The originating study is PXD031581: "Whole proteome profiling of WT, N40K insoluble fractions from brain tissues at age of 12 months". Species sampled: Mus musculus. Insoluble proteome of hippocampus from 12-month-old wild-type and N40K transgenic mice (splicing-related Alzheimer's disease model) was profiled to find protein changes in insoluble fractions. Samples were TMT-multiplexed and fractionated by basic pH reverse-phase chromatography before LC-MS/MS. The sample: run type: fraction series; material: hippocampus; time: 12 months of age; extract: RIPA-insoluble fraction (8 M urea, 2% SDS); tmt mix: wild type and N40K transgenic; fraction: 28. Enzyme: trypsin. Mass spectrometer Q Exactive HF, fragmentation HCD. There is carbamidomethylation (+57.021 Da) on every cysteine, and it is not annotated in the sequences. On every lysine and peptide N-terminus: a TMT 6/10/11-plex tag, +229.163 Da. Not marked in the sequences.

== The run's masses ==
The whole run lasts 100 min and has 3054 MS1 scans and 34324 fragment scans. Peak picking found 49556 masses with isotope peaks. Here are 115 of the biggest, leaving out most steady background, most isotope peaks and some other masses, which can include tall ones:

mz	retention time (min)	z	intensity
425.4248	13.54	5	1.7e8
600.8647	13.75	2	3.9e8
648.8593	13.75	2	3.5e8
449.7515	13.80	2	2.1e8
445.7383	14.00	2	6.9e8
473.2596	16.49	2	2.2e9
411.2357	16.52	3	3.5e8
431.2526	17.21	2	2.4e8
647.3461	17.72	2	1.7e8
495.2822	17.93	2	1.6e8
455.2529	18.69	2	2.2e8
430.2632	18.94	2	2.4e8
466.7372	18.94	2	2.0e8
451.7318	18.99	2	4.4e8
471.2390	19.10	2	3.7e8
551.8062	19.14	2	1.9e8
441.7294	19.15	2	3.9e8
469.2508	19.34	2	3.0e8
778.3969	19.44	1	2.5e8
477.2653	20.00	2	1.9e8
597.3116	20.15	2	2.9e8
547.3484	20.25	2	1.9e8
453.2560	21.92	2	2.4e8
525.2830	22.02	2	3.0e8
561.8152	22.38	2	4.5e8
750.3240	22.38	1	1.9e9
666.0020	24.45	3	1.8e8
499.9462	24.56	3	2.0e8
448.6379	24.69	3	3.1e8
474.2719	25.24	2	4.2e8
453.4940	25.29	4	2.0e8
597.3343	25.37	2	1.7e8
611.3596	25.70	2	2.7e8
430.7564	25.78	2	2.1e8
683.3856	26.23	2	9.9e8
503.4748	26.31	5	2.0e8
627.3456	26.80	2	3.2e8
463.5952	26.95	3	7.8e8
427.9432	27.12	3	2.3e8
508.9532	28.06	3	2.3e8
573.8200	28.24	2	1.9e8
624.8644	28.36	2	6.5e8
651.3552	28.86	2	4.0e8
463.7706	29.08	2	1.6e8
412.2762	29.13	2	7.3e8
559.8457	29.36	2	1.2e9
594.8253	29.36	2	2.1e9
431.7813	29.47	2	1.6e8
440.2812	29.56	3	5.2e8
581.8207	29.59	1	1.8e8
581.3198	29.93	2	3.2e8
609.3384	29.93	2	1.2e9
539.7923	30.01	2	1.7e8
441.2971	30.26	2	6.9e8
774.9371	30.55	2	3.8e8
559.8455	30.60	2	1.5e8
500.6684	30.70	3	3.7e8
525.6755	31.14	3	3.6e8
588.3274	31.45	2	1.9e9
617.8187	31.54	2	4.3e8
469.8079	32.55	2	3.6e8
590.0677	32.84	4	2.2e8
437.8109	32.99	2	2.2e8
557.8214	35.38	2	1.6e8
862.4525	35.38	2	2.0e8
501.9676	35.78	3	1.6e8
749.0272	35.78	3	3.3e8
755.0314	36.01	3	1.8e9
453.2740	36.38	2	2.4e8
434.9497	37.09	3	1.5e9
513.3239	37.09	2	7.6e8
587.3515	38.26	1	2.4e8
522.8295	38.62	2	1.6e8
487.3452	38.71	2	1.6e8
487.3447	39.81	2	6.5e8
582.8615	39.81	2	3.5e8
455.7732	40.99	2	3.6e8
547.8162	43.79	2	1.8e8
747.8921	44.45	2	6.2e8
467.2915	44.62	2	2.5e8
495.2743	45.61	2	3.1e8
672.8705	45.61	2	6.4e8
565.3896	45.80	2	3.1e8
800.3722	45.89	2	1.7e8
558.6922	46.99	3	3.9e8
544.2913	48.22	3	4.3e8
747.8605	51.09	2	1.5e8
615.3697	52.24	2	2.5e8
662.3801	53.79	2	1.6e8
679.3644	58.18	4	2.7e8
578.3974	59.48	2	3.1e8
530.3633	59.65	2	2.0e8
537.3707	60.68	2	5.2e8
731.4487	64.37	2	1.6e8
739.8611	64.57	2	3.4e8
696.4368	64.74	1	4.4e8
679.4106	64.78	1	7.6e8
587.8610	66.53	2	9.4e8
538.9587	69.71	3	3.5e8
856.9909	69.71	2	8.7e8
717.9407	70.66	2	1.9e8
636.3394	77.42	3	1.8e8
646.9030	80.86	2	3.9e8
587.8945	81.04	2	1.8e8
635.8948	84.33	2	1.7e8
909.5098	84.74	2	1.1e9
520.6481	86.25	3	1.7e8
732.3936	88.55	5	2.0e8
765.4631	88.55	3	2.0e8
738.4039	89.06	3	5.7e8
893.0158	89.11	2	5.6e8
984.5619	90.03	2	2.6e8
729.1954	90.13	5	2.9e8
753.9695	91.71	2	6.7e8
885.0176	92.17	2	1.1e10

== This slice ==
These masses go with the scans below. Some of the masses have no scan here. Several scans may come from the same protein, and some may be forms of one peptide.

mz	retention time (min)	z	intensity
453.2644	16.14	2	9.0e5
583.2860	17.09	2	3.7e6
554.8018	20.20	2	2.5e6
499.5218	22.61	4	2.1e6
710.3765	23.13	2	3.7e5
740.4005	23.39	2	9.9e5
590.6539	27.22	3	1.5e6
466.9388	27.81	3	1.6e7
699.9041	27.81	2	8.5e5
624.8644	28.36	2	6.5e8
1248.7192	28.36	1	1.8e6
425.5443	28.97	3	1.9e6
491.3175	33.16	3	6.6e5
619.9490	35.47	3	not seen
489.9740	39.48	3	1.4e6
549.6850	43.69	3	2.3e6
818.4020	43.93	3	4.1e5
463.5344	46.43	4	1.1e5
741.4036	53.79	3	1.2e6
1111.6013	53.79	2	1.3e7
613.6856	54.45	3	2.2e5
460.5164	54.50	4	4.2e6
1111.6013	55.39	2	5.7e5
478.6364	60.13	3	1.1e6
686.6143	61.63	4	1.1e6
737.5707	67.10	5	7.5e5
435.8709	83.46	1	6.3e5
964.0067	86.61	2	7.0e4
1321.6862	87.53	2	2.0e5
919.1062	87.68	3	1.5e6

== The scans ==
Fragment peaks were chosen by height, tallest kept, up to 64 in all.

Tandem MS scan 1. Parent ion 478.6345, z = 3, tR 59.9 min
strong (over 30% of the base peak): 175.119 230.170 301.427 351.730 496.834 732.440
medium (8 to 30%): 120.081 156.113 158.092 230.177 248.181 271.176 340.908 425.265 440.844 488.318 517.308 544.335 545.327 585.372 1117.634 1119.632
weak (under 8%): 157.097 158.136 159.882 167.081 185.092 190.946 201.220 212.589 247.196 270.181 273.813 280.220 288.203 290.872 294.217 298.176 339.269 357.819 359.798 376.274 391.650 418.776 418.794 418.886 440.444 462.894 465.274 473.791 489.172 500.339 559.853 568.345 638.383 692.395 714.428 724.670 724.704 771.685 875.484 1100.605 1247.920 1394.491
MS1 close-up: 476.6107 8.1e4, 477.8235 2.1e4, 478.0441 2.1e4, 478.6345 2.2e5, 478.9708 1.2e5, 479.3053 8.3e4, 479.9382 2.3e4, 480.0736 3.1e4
Rank 1: KDFPSILR
Probability correct: 99%
Not ruled out: nothing close
Source protein: Myeloid differentiation primary response protein MyD88 (Myd88, P22366)
Explained peaks: 120.081 imm. F, 157.097 internal PS-CO, 158.092 y1-NH3, 167.081 internal PS-H2O, 175.119 y1, 185.092 internal PS, 230.170 tag ion, 271.176 y2-NH3, 288.203 y2, 294.217 b1++, 298.176 internal PSI, 351.730 b2++, 425.265 b3++, 465.274 b4-NH3++, 473.791 b4++, 488.318 y4, 517.308 b5++, 568.345 y5-NH3, 585.372 y5, 714.428 y6-H2O, 732.440 y6

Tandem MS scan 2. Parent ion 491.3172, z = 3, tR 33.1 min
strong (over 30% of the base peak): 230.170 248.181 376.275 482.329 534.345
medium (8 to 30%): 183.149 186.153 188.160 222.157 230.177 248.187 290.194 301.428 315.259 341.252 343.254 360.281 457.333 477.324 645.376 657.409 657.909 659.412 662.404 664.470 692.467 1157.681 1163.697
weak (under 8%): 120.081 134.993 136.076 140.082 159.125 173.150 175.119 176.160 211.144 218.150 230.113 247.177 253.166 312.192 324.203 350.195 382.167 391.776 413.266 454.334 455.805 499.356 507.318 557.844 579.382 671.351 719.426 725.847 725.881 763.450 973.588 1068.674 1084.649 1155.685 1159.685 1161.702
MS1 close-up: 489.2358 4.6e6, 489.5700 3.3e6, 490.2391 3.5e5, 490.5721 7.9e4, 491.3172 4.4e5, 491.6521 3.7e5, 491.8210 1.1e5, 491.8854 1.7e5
Rank 1: IRPLTQGTK
Probability correct: 99%
Not ruled out: nothing close
Source protein: R3H and coiled-coil domain-containing protein 1 (R3hcc1, Q8BSI6)
Explained peaks: 230.170 tag ion, 290.194 b3-NH3++, 312.192 internal PLT, 315.259 a1, 343.254 b1, 376.275 y1, 477.324 y2, 482.329 b2-NH3, 499.356 b2, 534.345 y3, 579.382 b3-NH3, 645.376 y4-NH3, 662.404 y4, 692.467 b4-NH3, 763.450 y5, 973.588 y7

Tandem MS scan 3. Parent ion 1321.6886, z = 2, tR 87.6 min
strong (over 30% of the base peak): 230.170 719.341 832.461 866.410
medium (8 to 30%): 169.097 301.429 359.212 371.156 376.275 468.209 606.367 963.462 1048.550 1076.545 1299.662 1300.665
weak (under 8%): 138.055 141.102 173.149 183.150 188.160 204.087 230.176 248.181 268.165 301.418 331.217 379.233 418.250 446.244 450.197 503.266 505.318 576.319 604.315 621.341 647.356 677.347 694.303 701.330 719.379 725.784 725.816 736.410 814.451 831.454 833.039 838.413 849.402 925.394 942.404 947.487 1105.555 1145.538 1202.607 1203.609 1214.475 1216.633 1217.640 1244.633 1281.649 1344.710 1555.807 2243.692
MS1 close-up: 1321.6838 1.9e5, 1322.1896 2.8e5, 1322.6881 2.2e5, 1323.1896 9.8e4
Rank 1: ESGTDFPIPAVPPGTDPETEK
Probability correct: 99%
Not ruled out: nothing close
Source protein: Septin-4 (Septin4, P28661)
Explained peaks: 141.102 internal PA-CO, 169.097 internal PA, 230.170 tag ion, 268.165 internal PAV, 331.217 a1, 359.212 b1, 371.156 internal PGTD, 376.275 y1, 379.233 internal PIPA, 418.250 a2, 446.244 b2, 468.209 internal PPGTD, 503.266 b3, 505.318 y2, 576.319 a4, 604.315 b4, 606.367 y3, 701.330 b5-H2O, 719.341 b5, 814.451 y5-H2O, 831.454 y14-H2O++, 832.461 y5, 838.413 a6, 866.410 b6, 947.487 y6, 963.462 b7, 1048.550 a8, 1076.545 b8, 1105.555 y8, 1202.607 y9, 1216.633 a10, 1217.640 a10 M+1, 1244.633 b10, 1281.649 y10-H2O, 1299.662 y10, 1300.665 y10 M+1

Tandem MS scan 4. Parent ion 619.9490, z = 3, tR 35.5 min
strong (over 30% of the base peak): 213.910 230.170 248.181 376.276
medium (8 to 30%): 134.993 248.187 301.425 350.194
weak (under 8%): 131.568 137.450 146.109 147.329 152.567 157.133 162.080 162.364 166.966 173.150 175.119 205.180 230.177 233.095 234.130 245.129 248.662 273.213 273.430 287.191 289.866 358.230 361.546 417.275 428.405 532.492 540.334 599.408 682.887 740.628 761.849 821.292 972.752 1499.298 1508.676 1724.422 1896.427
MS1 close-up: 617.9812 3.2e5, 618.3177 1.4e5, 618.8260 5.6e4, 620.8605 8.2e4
Rank 1: none found

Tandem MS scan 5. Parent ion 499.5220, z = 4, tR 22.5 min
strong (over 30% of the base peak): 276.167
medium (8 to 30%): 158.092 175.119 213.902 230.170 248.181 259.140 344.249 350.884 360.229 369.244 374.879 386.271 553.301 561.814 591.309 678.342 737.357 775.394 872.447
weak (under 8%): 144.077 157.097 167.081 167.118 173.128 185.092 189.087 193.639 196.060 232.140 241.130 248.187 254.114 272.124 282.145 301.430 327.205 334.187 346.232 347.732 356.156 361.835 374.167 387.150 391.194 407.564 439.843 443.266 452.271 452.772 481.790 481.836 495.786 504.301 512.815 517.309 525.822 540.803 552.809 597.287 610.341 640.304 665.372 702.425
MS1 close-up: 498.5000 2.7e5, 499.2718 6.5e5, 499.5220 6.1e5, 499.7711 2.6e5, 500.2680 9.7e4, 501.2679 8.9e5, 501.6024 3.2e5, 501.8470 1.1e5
Rank 1: RPPRPSSDPPSSLDTR via the M+1 peak
Probability correct: 99%
Not ruled out: nothing close
Source protein: Microtubule-associated serine/threonine-protein kinase 1 (Mast1, Q9R1L5)
Explained peaks: 157.097 internal PS-CO, 158.092 y1-NH3, 167.081 internal PS-H2O, 175.119 y1, 185.092 internal PS, 193.639 b1++, 230.170 tag ion, 254.114 internal PSS-H2O, 259.140 y2-NH3, 272.124 internal PSS, 276.167 y2, 282.145 internal PPS, 360.229 b4-NH3++, 374.167 y3-NH3, 374.879 b8+++, 386.271 b1, 387.150 internal PSSD, 391.194 y3, 452.271 b6-NH3++, 452.772 b6-NH3++ M+1, 495.786 b7-NH3++, 504.301 b7++, 552.809 b8-H2O++, 553.301 b8-NH3++, 561.814 b8++, 591.309 y5, 597.287 internal PPSSLD, 610.341 b9++, 640.304 internal PRPSSD, 678.342 y6, 775.394 y7, 872.447 y8

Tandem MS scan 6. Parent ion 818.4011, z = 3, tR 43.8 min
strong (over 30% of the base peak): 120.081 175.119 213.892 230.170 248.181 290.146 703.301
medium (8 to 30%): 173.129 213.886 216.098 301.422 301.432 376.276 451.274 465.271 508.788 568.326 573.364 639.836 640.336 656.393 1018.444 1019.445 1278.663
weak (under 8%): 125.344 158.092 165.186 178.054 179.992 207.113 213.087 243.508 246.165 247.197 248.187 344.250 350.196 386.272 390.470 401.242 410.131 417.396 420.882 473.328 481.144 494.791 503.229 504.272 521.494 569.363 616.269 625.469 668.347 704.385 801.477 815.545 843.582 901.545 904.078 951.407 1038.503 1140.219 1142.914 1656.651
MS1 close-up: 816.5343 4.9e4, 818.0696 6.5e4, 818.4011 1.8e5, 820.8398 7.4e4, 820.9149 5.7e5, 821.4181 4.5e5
Rank 1: RTVSQQSFDGVSLDSGGPDDR via the M+1 peak
Probability correct: 99%
Not ruled out: nothing close
Source protein: MKIAA4127 protein (Bltp3a, Q570Z6)
Explained peaks: 120.081 imm. F, 158.092 y1-NH3, 175.119 y1, 230.170 tag ion, 290.146 y2, 386.272 b1, 401.242 b5++, 465.271 b6++, 508.788 b7++, 569.363 b3-NH3, 616.269 y6, 639.836 b9++, 640.336 b9++ M+1, 656.393 b4-NH3, 668.347 b10++, 703.301 y7, 801.477 b5, 1018.444 y10, 1019.445 y10 M+1, 1278.663 b9

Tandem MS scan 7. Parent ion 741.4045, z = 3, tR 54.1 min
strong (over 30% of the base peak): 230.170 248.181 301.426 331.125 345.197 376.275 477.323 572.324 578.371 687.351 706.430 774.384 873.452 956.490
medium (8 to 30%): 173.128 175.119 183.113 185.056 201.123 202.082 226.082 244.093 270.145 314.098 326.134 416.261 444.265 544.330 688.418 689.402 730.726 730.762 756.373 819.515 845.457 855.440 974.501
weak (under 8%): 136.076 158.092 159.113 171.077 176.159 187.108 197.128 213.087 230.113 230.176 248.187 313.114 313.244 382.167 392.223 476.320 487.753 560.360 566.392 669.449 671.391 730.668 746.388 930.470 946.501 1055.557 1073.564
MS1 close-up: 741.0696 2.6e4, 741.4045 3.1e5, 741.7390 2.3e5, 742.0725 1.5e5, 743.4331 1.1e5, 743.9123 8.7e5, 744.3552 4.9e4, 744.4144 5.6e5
Rank 1: DVQDSVTVSNEIQTTK
Probability correct: 99%
Not ruled out: nothing close
Source protein: a variant or close relative of F-actin-capping protein subunit alpha-2 (Capza2, P47754)
Explained peaks: 159.113 internal SV-CO, 173.128 internal VT-CO, 183.113 internal VT-H2O, 187.108 internal SV, 201.123 internal VT, 202.082 internal SN, 230.113 internal QT, 230.170 tag ion, 244.093 internal QD, 313.114 internal QDS-H2O, 331.125 internal QDS, 345.197 b1, 376.275 y1, 444.265 b2, 477.323 y2, 544.330 a3, 560.360 y3-H2O, 572.324 b3, 578.371 y3, 687.351 b4, 688.418 y4-H2O, 689.402 y4-NH3, 706.430 y4, 746.388 a5, 756.373 b5-H2O, 774.384 b5, 819.515 y5, 845.457 a6, 855.440 b6-H2O, 873.452 b6, 946.501 a7, 956.490 b7-H2O, 974.501 b7, 1055.557 b8-H2O, 1073.564 b8

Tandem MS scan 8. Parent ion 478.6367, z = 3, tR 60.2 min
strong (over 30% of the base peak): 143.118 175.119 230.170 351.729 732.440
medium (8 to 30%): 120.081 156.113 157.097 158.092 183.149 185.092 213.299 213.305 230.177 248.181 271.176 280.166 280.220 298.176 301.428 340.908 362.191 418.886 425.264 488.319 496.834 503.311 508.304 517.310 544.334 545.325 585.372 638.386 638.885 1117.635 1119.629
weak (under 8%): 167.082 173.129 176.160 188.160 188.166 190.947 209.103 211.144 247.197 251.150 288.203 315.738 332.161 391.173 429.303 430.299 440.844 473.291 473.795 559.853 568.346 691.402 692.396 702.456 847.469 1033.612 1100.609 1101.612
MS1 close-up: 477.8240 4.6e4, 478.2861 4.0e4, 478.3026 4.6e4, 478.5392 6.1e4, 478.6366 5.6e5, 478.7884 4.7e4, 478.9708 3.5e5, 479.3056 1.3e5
Same precursor as scan 1 and at about the same time. Shared peaks include scan 1's b3++, b4++, b5++, y1, y2, y4, y5 and y6.
Rank 1: KDFPSILR
Probability correct: 99%
Not ruled out: nothing close
Source protein: Myeloid differentiation primary response protein MyD88 (Myd88, P22366)
Explained peaks: 120.081 imm. F, 157.097 internal PS-CO, 158.092 y1-NH3, 167.082 internal PS-H2O, 175.119 y1, 185.092 internal PS, 230.170 tag ion, 271.176 y2-NH3, 280.166 internal PSI-H2O, 288.203 y2, 298.176 internal PSI, 332.161 internal FPS, 351.729 b2++, 425.264 b3++, 473.795 b4++, 488.319 y4, 508.304 b5-H2O++, 517.310 b5++, 568.346 y5-NH3, 585.372 y5, 702.456 b2, 732.440 y6, 847.469 y7, 1033.612 b5

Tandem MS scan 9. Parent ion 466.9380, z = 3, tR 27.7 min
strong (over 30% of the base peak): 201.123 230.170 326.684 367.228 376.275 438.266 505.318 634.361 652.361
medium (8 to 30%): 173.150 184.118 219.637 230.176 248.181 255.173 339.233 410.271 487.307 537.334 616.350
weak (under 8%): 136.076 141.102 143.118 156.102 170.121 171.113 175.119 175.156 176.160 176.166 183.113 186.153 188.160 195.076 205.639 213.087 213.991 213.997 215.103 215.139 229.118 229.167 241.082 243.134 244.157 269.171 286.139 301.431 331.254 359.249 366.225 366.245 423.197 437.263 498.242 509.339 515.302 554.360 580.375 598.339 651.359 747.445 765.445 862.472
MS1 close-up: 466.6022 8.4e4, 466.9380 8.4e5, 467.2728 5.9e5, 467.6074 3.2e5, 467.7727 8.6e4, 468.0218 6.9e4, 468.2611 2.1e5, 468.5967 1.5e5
Rank 1: HAVDIEEK
Probability correct: 99%
Not ruled out: nothing close
Source protein: Septin-4 (Septin4, P28661)
Explained peaks: 143.118 internal AV-CO, 171.113 internal AV, 184.118 b1++, 201.123 internal DI-CO, 215.103 internal VD, 215.139 internal IE-CO, 219.637 b2++, 229.118 internal DI, 230.170 tag ion, 243.134 internal IE, 244.157 y2-H2O++, 269.171 b3++, 286.139 internal AVD, 326.684 b4++, 339.233 a1, 359.249 y1-NH3, 367.228 b1, 376.275 y1, 410.271 a2, 438.266 b2, 487.307 y2-H2O, 505.318 y2, 509.339 a3, 537.334 b3, 616.350 y3-H2O, 634.361 y3, 652.361 b4, 747.445 y4, 765.445 b5, 862.472 y5

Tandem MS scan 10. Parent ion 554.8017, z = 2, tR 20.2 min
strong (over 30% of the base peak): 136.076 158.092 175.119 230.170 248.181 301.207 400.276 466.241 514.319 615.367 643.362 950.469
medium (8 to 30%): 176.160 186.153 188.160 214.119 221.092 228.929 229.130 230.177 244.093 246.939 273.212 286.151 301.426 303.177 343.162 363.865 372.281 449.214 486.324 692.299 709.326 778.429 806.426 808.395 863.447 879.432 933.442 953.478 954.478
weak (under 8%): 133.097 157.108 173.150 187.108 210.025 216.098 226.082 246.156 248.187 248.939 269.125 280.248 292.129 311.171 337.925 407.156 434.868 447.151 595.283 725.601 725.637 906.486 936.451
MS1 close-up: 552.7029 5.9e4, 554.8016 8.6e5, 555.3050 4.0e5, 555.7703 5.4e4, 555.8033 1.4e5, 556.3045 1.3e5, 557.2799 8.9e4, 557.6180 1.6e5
Rank 1: AVNEYGAR
Probability correct: 99%
Not ruled out: nothing close
Source protein: Striated muscle-specific serine/threonine-protein kinase (Speg, Q62407)
Explained peaks: 136.076 imm. Y, 157.108 y1-H2O, 158.092 y1-NH3, 175.119 y1, 214.119 internal VN, 216.098 internal NE-CO, 221.092 internal YG, 226.082 internal NE-H2O, 229.130 y2-NH3, 230.170 tag ion, 244.093 internal NE, 246.156 y2, 273.212 a1, 286.151 y3-NH3, 292.129 internal YGA, 301.207 b1, 303.177 y3, 343.162 internal VNE, 372.281 a2, 400.276 b2, 407.156 internal NEY, 449.214 y4-NH3, 466.241 y4, 486.324 a3, 514.319 b3, 595.283 y5, 615.367 a4, 643.362 b4, 692.299 y6-NH3, 709.326 y6, 778.429 a5, 806.426 b5, 808.395 y7, 863.447 b6

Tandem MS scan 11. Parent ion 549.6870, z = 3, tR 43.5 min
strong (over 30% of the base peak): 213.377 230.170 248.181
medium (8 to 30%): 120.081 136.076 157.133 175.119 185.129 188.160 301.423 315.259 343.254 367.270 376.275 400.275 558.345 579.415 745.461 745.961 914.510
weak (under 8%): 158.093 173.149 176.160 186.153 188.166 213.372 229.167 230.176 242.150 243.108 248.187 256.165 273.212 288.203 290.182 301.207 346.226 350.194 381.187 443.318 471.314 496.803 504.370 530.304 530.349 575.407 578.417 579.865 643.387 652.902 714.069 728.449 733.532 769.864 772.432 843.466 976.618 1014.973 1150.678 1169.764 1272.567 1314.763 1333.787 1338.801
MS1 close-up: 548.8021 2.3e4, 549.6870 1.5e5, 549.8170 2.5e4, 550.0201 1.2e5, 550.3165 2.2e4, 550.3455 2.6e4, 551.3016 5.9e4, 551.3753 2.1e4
Rank 1: LGASLGADKK
Probability correct: 99%
Not ruled out: nothing close
Source protein: Microtubule-associated serine/threonine-protein kinase 1 (Mast1, Q9R1L5)
Explained peaks: 230.170 tag ion, 242.150 internal LGA, 315.259 a1, 343.254 b1, 367.270 y2++, 376.275 y1, 400.275 b2, 443.318 a3, 471.314 b3, 530.349 a4, 558.345 b4, 579.865 y7-H2O++, 652.902 y9++, 728.449 b6, 733.532 y2, 914.510 b8, 976.618 y5

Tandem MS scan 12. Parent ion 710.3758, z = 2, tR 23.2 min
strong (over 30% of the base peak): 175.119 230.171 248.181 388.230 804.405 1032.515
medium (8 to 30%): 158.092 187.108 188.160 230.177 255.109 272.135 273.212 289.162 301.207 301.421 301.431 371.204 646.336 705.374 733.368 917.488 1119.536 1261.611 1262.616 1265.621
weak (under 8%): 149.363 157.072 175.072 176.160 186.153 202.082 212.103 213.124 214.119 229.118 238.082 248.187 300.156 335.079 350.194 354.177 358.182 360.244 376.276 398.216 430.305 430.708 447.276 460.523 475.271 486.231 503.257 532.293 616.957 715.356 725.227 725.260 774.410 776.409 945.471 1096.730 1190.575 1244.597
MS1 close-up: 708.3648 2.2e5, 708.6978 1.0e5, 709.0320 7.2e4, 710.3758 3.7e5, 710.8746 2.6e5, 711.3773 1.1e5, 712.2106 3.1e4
Rank 1: ASSGNSALDVNR
Probability correct: 99%
Not ruled out: nothing close
Source protein: PDZ domain-containing protein 4 (Pdzd4, Q9QY39)
Explained peaks: 158.092 y1-NH3, 175.072 internal SS, 175.119 y1, 202.082 internal NS, 214.119 internal VN, 229.118 internal LD, 230.171 tag ion, 272.135 y2-NH3, 273.212 a1, 289.162 y2, 300.156 internal ALD, 301.207 b1, 360.244 a2, 371.204 y3-NH3, 388.230 y3, 447.276 a3, 475.271 b3, 486.231 y4-NH3, 503.257 y4, 532.293 b4, 646.336 b5, 705.374 a6, 715.356 b6-H2O, 733.368 b6, 774.410 y7, 776.409 a7, 804.405 b7, 917.488 b8, 945.471 y9, 1032.515 b9, 1119.536 y11

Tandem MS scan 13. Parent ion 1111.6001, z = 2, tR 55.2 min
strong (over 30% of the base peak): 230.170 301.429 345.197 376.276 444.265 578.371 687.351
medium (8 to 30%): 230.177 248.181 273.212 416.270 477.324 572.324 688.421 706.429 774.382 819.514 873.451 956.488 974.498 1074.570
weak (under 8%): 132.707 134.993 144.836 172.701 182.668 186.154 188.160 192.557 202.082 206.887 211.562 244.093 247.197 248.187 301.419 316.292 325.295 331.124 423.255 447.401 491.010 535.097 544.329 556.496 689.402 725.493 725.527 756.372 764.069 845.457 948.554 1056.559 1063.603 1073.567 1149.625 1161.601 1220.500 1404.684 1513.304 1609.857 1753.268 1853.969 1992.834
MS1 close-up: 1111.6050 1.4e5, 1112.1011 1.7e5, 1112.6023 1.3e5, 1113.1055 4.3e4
Same neutral mass as scan 7, in a different charge state. The peaks in common include that scan's b6, b7, b8, y1, y2, y3, y4 and y5.
Rank 1: DVQDSVTVSNEIQTTK
Probability correct: 99%
Not ruled out: nothing close
Source protein: a variant or close relative of F-actin-capping protein subunit alpha-2 (Capza2, P47754)
Explained peaks: 202.082 internal SN, 230.170 tag ion, 244.093 internal QD, 331.124 internal QDS, 345.197 b1, 376.276 y1, 416.270 a2, 444.265 b2, 477.324 y2, 544.329 a3, 572.324 b3, 578.371 y3, 687.351 b4, 688.421 y4-H2O, 689.402 y4-NH3, 706.429 y4, 756.372 b5-H2O, 774.382 b5, 819.514 y5, 845.457 a6, 873.451 b6, 948.554 y6, 956.488 b7-H2O, 974.498 b7, 1073.567 b8, 1149.625 y8

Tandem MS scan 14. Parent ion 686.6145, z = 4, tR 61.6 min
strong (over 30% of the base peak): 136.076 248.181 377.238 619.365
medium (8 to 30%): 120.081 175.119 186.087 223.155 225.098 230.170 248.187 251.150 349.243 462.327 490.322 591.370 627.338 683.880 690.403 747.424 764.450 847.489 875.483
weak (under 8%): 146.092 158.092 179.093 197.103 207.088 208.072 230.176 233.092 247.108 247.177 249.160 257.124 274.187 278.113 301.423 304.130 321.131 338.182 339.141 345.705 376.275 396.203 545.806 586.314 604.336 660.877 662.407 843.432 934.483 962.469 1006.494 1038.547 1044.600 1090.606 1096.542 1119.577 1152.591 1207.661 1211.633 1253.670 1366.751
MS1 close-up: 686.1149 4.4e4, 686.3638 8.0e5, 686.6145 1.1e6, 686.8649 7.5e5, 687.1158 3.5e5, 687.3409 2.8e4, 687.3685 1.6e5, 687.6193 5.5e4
Rank 1: APLLYEQYIGQYLTQEELNAR via the M+2 peak
Probability correct: 25%
Not ruled out: nothing close
Source protein: Coiled-coil domain-containing protein 97 (Ccdc97, Q9DBT3), if the peptide is right
Explained peaks: 136.076 imm. Y, 158.092 y1-NH3, 175.119 y1, 230.170 tag ion, 1044.600 b7, 1207.661 b8

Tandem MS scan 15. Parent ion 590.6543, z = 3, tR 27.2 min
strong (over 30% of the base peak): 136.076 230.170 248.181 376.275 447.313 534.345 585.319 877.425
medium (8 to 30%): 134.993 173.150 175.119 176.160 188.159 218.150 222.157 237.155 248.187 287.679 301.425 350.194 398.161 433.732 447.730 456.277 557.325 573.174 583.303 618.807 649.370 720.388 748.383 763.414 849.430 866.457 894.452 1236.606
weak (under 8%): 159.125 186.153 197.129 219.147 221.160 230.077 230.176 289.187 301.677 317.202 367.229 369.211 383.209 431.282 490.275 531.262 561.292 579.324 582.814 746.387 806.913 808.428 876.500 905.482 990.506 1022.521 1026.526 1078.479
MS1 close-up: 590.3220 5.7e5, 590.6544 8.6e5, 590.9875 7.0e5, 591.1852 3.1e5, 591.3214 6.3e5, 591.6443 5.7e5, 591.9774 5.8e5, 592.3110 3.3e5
Rank 1: SREYQ[Deamidated]LNDSAK
Probability correct: 99%
Not ruled out: nothing close
Source protein: Guanine nucleotide-binding protein G(o) subunit alpha (Gnao1, P18872)
Explained peaks: 136.076 imm. Y, 230.077 internal ND, 230.170 tag ion, 237.155 b2++, 301.677 b3++, 317.202 b1, 376.275 y1, 383.209 b4++, 447.313 y2, 447.730 b5++, 456.277 b2-NH3, 534.345 y3, 561.292 b7++, 585.319 b3-NH3, 618.807 b8++, 649.370 y4, 746.387 y5-NH3, 748.383 b4-NH3, 763.414 y5, 866.457 a5, 876.500 y6, 877.425 b5-NH3, 894.452 b5, 990.506 b6-NH3, 1236.606 b8

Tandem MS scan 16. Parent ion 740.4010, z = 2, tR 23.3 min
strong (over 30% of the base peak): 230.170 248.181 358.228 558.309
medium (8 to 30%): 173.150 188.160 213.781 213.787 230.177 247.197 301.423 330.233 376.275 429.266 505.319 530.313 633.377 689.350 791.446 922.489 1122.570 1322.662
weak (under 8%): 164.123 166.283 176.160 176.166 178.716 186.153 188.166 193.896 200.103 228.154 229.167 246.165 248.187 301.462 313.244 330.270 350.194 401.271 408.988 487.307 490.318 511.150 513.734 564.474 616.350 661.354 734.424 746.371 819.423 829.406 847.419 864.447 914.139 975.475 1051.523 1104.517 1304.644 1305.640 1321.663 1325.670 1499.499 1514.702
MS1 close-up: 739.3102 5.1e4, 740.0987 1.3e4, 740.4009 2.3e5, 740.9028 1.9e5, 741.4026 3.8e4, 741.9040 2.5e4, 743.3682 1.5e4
Rank 1: QAEMGTQEK
Probability correct: 99%
Not ruled out: nothing close
Source protein: La-related protein 6 (Larp6, Q8BN59)
Explained peaks: 230.170 tag ion, 330.233 a1, 358.228 b1, 376.275 y1, 401.271 a2, 429.266 b2, 487.307 y2-H2O, 505.319 y2, 530.313 a3, 558.309 b3, 616.350 y3-NH3, 633.377 y3, 661.354 a4, 689.350 b4, 734.424 y4, 746.371 b5, 791.446 y5, 819.423 a6, 829.406 b6-H2O, 847.419 b6, 922.489 y6, 975.475 b7, 1051.523 y7, 1104.517 b8, 1122.570 y8

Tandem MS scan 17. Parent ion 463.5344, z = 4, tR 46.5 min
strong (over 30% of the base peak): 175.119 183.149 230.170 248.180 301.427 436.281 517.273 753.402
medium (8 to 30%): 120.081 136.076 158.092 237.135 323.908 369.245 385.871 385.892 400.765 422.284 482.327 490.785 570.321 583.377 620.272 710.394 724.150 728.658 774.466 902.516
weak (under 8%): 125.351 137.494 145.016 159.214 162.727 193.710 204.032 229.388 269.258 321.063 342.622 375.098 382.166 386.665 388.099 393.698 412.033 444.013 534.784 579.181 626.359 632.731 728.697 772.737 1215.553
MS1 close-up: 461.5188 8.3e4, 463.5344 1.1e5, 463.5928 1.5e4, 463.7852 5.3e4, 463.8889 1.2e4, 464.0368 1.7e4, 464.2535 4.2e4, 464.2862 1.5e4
Rank 1: RLTISAPLPRPTSGR
Probability correct: 90%
Not ruled out: nothing close
Source protein: Dynamin-3 (Dnm3, Q8BZ98)
Explained peaks: 158.092 y1-NH3, 175.119 y1, 230.170 tag ion, 400.765 b5++, 436.281 b6++, 482.327 b2-NH3, 490.785 y9++, 517.273 y5, 583.377 b3-NH3, 626.359 y12++, 753.402 y7-NH3

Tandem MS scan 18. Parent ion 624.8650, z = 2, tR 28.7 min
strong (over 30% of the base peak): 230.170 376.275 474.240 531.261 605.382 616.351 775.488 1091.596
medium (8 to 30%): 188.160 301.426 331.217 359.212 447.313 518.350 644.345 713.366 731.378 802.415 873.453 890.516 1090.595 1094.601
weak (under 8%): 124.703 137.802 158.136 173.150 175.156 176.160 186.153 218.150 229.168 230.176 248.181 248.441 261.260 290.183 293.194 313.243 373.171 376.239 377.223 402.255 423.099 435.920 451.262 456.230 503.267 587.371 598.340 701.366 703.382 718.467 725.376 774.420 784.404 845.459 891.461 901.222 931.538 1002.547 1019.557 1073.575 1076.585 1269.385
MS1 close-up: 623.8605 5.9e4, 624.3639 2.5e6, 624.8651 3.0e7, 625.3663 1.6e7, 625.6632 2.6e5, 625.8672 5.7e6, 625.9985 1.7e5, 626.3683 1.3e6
Rank 1: EDGISAAK
Probability correct: 99%
Not ruled out: nothing close
Source protein: Guanine nucleotide-binding protein G(o) subunit alpha (Gnao1, P18872)
Explained peaks: 230.170 tag ion, 331.217 a1, 359.212 b1, 373.171 internal DGIS, 376.275 y1, 447.313 y2, 456.230 b2-H2O, 474.240 b2, 503.267 a3, 518.350 y3, 531.261 b3, 587.371 y4-H2O, 605.382 y4, 616.351 parent-NH3++, 644.345 b4, 703.382 a5, 713.366 b5-H2O, 718.467 y5, 731.378 b5, 774.420 a6, 775.488 y6, 784.404 b6-H2O, 802.415 b6, 845.459 a7, 873.453 b7, 890.516 y7

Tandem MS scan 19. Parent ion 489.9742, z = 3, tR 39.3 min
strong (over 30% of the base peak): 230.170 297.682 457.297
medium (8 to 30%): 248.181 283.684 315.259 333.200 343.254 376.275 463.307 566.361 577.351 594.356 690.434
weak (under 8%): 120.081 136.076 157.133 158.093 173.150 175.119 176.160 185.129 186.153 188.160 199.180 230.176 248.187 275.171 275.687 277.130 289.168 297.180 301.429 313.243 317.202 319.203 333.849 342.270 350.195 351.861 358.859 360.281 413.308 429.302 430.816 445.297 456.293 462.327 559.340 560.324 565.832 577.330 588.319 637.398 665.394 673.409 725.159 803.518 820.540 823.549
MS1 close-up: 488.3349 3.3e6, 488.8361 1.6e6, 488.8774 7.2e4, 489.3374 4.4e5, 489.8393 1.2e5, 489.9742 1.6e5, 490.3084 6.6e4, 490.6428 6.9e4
Rank 1: INHALLNSK
Probability correct: 99%
Not ruled out: nothing close
Source protein: Unconventional myosin-IXa (Myo9a, Q8C170)
Explained peaks: 157.133 internal AL-CO, 185.129 internal AL, 230.170 tag ion, 289.168 b3-NH3++, 297.682 b3++, 315.259 a1, 333.200 b4++, 343.254 b1, 376.275 y1, 429.302 a2, 445.297 y2-H2O, 457.297 b2, 463.307 y2, 559.340 y3-H2O, 560.324 y3-NH3, 566.361 a3, 577.330 b3-NH3, 577.351 y3, 594.356 b3, 637.398 a4, 665.394 b4, 673.409 y4-NH3, 690.434 y4, 803.518 y5

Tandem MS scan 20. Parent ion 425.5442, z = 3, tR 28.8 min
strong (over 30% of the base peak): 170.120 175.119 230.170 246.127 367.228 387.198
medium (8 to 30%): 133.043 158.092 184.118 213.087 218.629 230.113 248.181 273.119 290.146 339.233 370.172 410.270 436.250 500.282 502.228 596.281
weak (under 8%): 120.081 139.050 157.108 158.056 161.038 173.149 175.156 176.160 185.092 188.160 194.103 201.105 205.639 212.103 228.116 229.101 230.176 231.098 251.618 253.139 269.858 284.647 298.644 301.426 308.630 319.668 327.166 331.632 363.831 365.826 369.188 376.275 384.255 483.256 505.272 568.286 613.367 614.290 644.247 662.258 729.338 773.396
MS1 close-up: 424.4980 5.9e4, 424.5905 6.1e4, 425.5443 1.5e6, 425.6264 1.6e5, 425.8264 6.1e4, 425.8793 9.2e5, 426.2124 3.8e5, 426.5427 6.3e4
Rank 1: unknown

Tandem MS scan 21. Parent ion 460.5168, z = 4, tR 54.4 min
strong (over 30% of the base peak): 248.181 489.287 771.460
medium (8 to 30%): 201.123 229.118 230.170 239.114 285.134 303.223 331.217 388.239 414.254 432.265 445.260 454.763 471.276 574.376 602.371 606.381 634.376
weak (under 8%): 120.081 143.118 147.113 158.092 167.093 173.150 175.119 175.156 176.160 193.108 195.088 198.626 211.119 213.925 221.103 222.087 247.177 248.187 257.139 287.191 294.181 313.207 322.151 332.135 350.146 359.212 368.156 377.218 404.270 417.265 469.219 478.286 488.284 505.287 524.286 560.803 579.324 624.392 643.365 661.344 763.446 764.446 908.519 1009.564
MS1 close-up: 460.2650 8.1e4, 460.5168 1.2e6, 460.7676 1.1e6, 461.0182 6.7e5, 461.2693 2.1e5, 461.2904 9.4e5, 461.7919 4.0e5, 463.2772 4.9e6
Rank 1: TTGIVETHFTFK
Probability correct: 99%
Not ruled out: nothing close
Source protein: Guanine nucleotide-binding protein G(o) subunit alpha (Gnao1, P18872) (or a close relative)
Explained peaks: 120.081 imm. F, 201.123 internal VE-CO, 211.119 internal TH-CO, 221.103 internal TH-H2O, 229.118 internal VE, 230.170 tag ion, 239.114 internal TH, 257.139 internal HF-CO, 285.134 internal HF, 303.223 a1, 331.217 b1, 350.146 internal ETH-H2O, 368.156 internal ETH, 404.270 a2, 414.254 b2-H2O, 432.265 b2, 454.763 y5++, 471.276 b3-H2O, 489.287 b3, 505.287 y6++, 560.803 y7-H2O++, 574.376 a4, 602.371 b4, 606.381 y3-H2O, 624.392 y3, 771.460 y4, 908.519 y5, 1009.564 y6

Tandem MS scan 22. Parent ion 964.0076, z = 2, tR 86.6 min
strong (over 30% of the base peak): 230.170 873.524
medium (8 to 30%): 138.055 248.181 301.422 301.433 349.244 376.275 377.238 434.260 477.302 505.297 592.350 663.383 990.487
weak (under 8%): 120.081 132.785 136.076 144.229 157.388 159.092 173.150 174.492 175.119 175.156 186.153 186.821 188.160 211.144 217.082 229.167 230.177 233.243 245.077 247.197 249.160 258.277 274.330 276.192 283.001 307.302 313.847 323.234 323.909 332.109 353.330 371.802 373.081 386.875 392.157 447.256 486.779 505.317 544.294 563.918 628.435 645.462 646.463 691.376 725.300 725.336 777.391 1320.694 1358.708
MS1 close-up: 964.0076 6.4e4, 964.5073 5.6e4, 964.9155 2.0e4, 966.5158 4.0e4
Rank 1: FGAWM[Oxidation]TDPLASEK
Probability correct: 99%
Not ruled out: nothing close
Source protein: Noelin-3 (Olfm3, P63056)
Explained peaks: 120.081 imm. F, 159.092 imm. W, 230.170 tag ion, 349.244 a1, 376.275 y1, 377.238 b1, 434.260 b2, 477.302 a3, 505.297 b3, 505.317 y2, 592.350 y3, 663.383 y4, 691.376 b4, 873.524 y6, 990.487 b7-CH4SO, 1358.708 y10-CH4SO

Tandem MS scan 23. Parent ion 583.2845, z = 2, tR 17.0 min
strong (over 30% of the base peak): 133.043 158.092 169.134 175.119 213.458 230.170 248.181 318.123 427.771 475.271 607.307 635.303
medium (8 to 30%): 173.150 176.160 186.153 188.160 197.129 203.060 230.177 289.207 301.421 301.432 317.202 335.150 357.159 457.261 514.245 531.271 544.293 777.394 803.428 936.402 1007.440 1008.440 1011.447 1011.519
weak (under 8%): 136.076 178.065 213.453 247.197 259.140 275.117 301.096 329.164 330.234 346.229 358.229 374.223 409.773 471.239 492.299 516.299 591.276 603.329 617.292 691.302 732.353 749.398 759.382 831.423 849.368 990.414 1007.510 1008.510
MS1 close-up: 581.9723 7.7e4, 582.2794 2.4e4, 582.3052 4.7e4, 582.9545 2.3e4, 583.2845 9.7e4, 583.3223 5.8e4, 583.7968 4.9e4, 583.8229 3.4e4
Rank 1: SGTCPVCR
Probability correct: 99%
Not ruled out: nothing close
Source protein: E3 ubiquitin-protein ligase Praja-1 (Pja1, O55176) (or a close relative)
Explained peaks: 133.043 imm. C(cam), 158.092 y1-NH3, 175.119 y1, 230.170 tag ion, 289.207 a1, 317.202 b1, 318.123 y2-NH3, 335.150 y2, 346.229 a2, 357.159 internal CPV, 374.223 b2, 457.261 b3-H2O, 475.271 b3, 514.245 y4-NH3, 531.271 y4, 607.307 a4, 617.292 b4-H2O, 635.303 b4, 691.302 y5, 732.353 b5, 803.428 a6, 831.423 b6, 849.368 y7

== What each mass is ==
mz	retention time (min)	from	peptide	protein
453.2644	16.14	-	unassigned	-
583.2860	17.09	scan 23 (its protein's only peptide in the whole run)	SGTCPVCR	Pja1 (or a close relative) (rests on one peptide)
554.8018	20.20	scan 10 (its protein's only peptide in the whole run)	AVNEYGAR	Speg (rests on one peptide)
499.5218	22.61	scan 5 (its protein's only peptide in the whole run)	RPPRPSSDPPSSLDTR via the M+1 peak	Mast1 (rests on one peptide)
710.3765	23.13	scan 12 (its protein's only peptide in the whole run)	ASSGNSALDVNR	Pdzd4 (rests on one peptide)
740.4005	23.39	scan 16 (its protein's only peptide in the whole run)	QAEMGTQEK	Larp6 (rests on one peptide)
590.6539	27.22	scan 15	SREYQ[Deamidated]LNDSAK	Gnao1
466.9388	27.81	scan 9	HAVDIEEK	Septin4
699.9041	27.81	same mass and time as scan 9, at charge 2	HAVDIEEK	Septin4
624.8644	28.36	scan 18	EDGISAAK	Gnao1
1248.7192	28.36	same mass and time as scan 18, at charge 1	EDGISAAK	Gnao1
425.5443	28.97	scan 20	unassigned	-
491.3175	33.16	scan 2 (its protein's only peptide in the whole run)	IRPLTQGTK	R3hcc1 (rests on one peptide)
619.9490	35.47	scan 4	unassigned	-
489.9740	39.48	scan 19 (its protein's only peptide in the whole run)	INHALLNSK	Myo9a (rests on one peptide)
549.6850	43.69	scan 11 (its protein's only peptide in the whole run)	LGASLGADKK	Mast1 (rests on one peptide)
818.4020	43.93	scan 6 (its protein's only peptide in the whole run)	RTVSQQSFDGVSLDSGGPDDR via the M+1 peak	Bltp3a (rests on one peptide)
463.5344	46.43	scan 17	RLTISAPLPRPTSGR	Dnm3
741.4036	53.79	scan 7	DVQDSVTVSNEIQTTK	a variant or close relative of Capza2
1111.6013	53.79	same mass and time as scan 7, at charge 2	DVQDSVTVSNEIQTTK	a variant or close relative of Capza2
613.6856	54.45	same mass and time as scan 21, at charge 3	TTGIVETHFTFK	Gnao1 (or a close relative)
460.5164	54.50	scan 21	TTGIVETHFTFK	Gnao1 (or a close relative)
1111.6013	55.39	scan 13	DVQDSVTVSNEIQTTK	a variant or close relative of Capza2
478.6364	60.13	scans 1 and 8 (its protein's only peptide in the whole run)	KDFPSILR	Myd88 (rests on one peptide)
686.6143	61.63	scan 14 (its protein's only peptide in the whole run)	APLLYEQYIGQYLTQEELNAR via the M+2 peak (only a guess)	Ccdc97, if the peptide is right (rests on one peptide)
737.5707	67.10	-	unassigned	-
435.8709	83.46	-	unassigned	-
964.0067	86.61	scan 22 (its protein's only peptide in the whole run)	FGAWM[Oxidation]TDPLASEK	Olfm3 (rests on one peptide)
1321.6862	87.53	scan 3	ESGTDFPIPAVPPGTDPETEK	Septin4
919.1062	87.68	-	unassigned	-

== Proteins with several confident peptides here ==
- Scans 3 and 9: 2 peptides of Septin-4 (Septin4, P28661). These scans cover residues 191-198 and 431-451 of its 478 residues.
- Scans 5 and 11: 2 peptides of Microtubule-associated serine/threonine-protein kinase 1 (Mast1, Q9R1L5). These scans cover residues 823-838 and 1272-1281 of its 1570 residues.
- Scans 15, 18 and 21: 3 peptides of Guanine nucleotide-binding protein G(o) subunit alpha (Gnao1, P18872). These scans cover residues 25-32, 144-154 and 182-193 of its 354 residues. 1 of the peptides could also come from a close relative.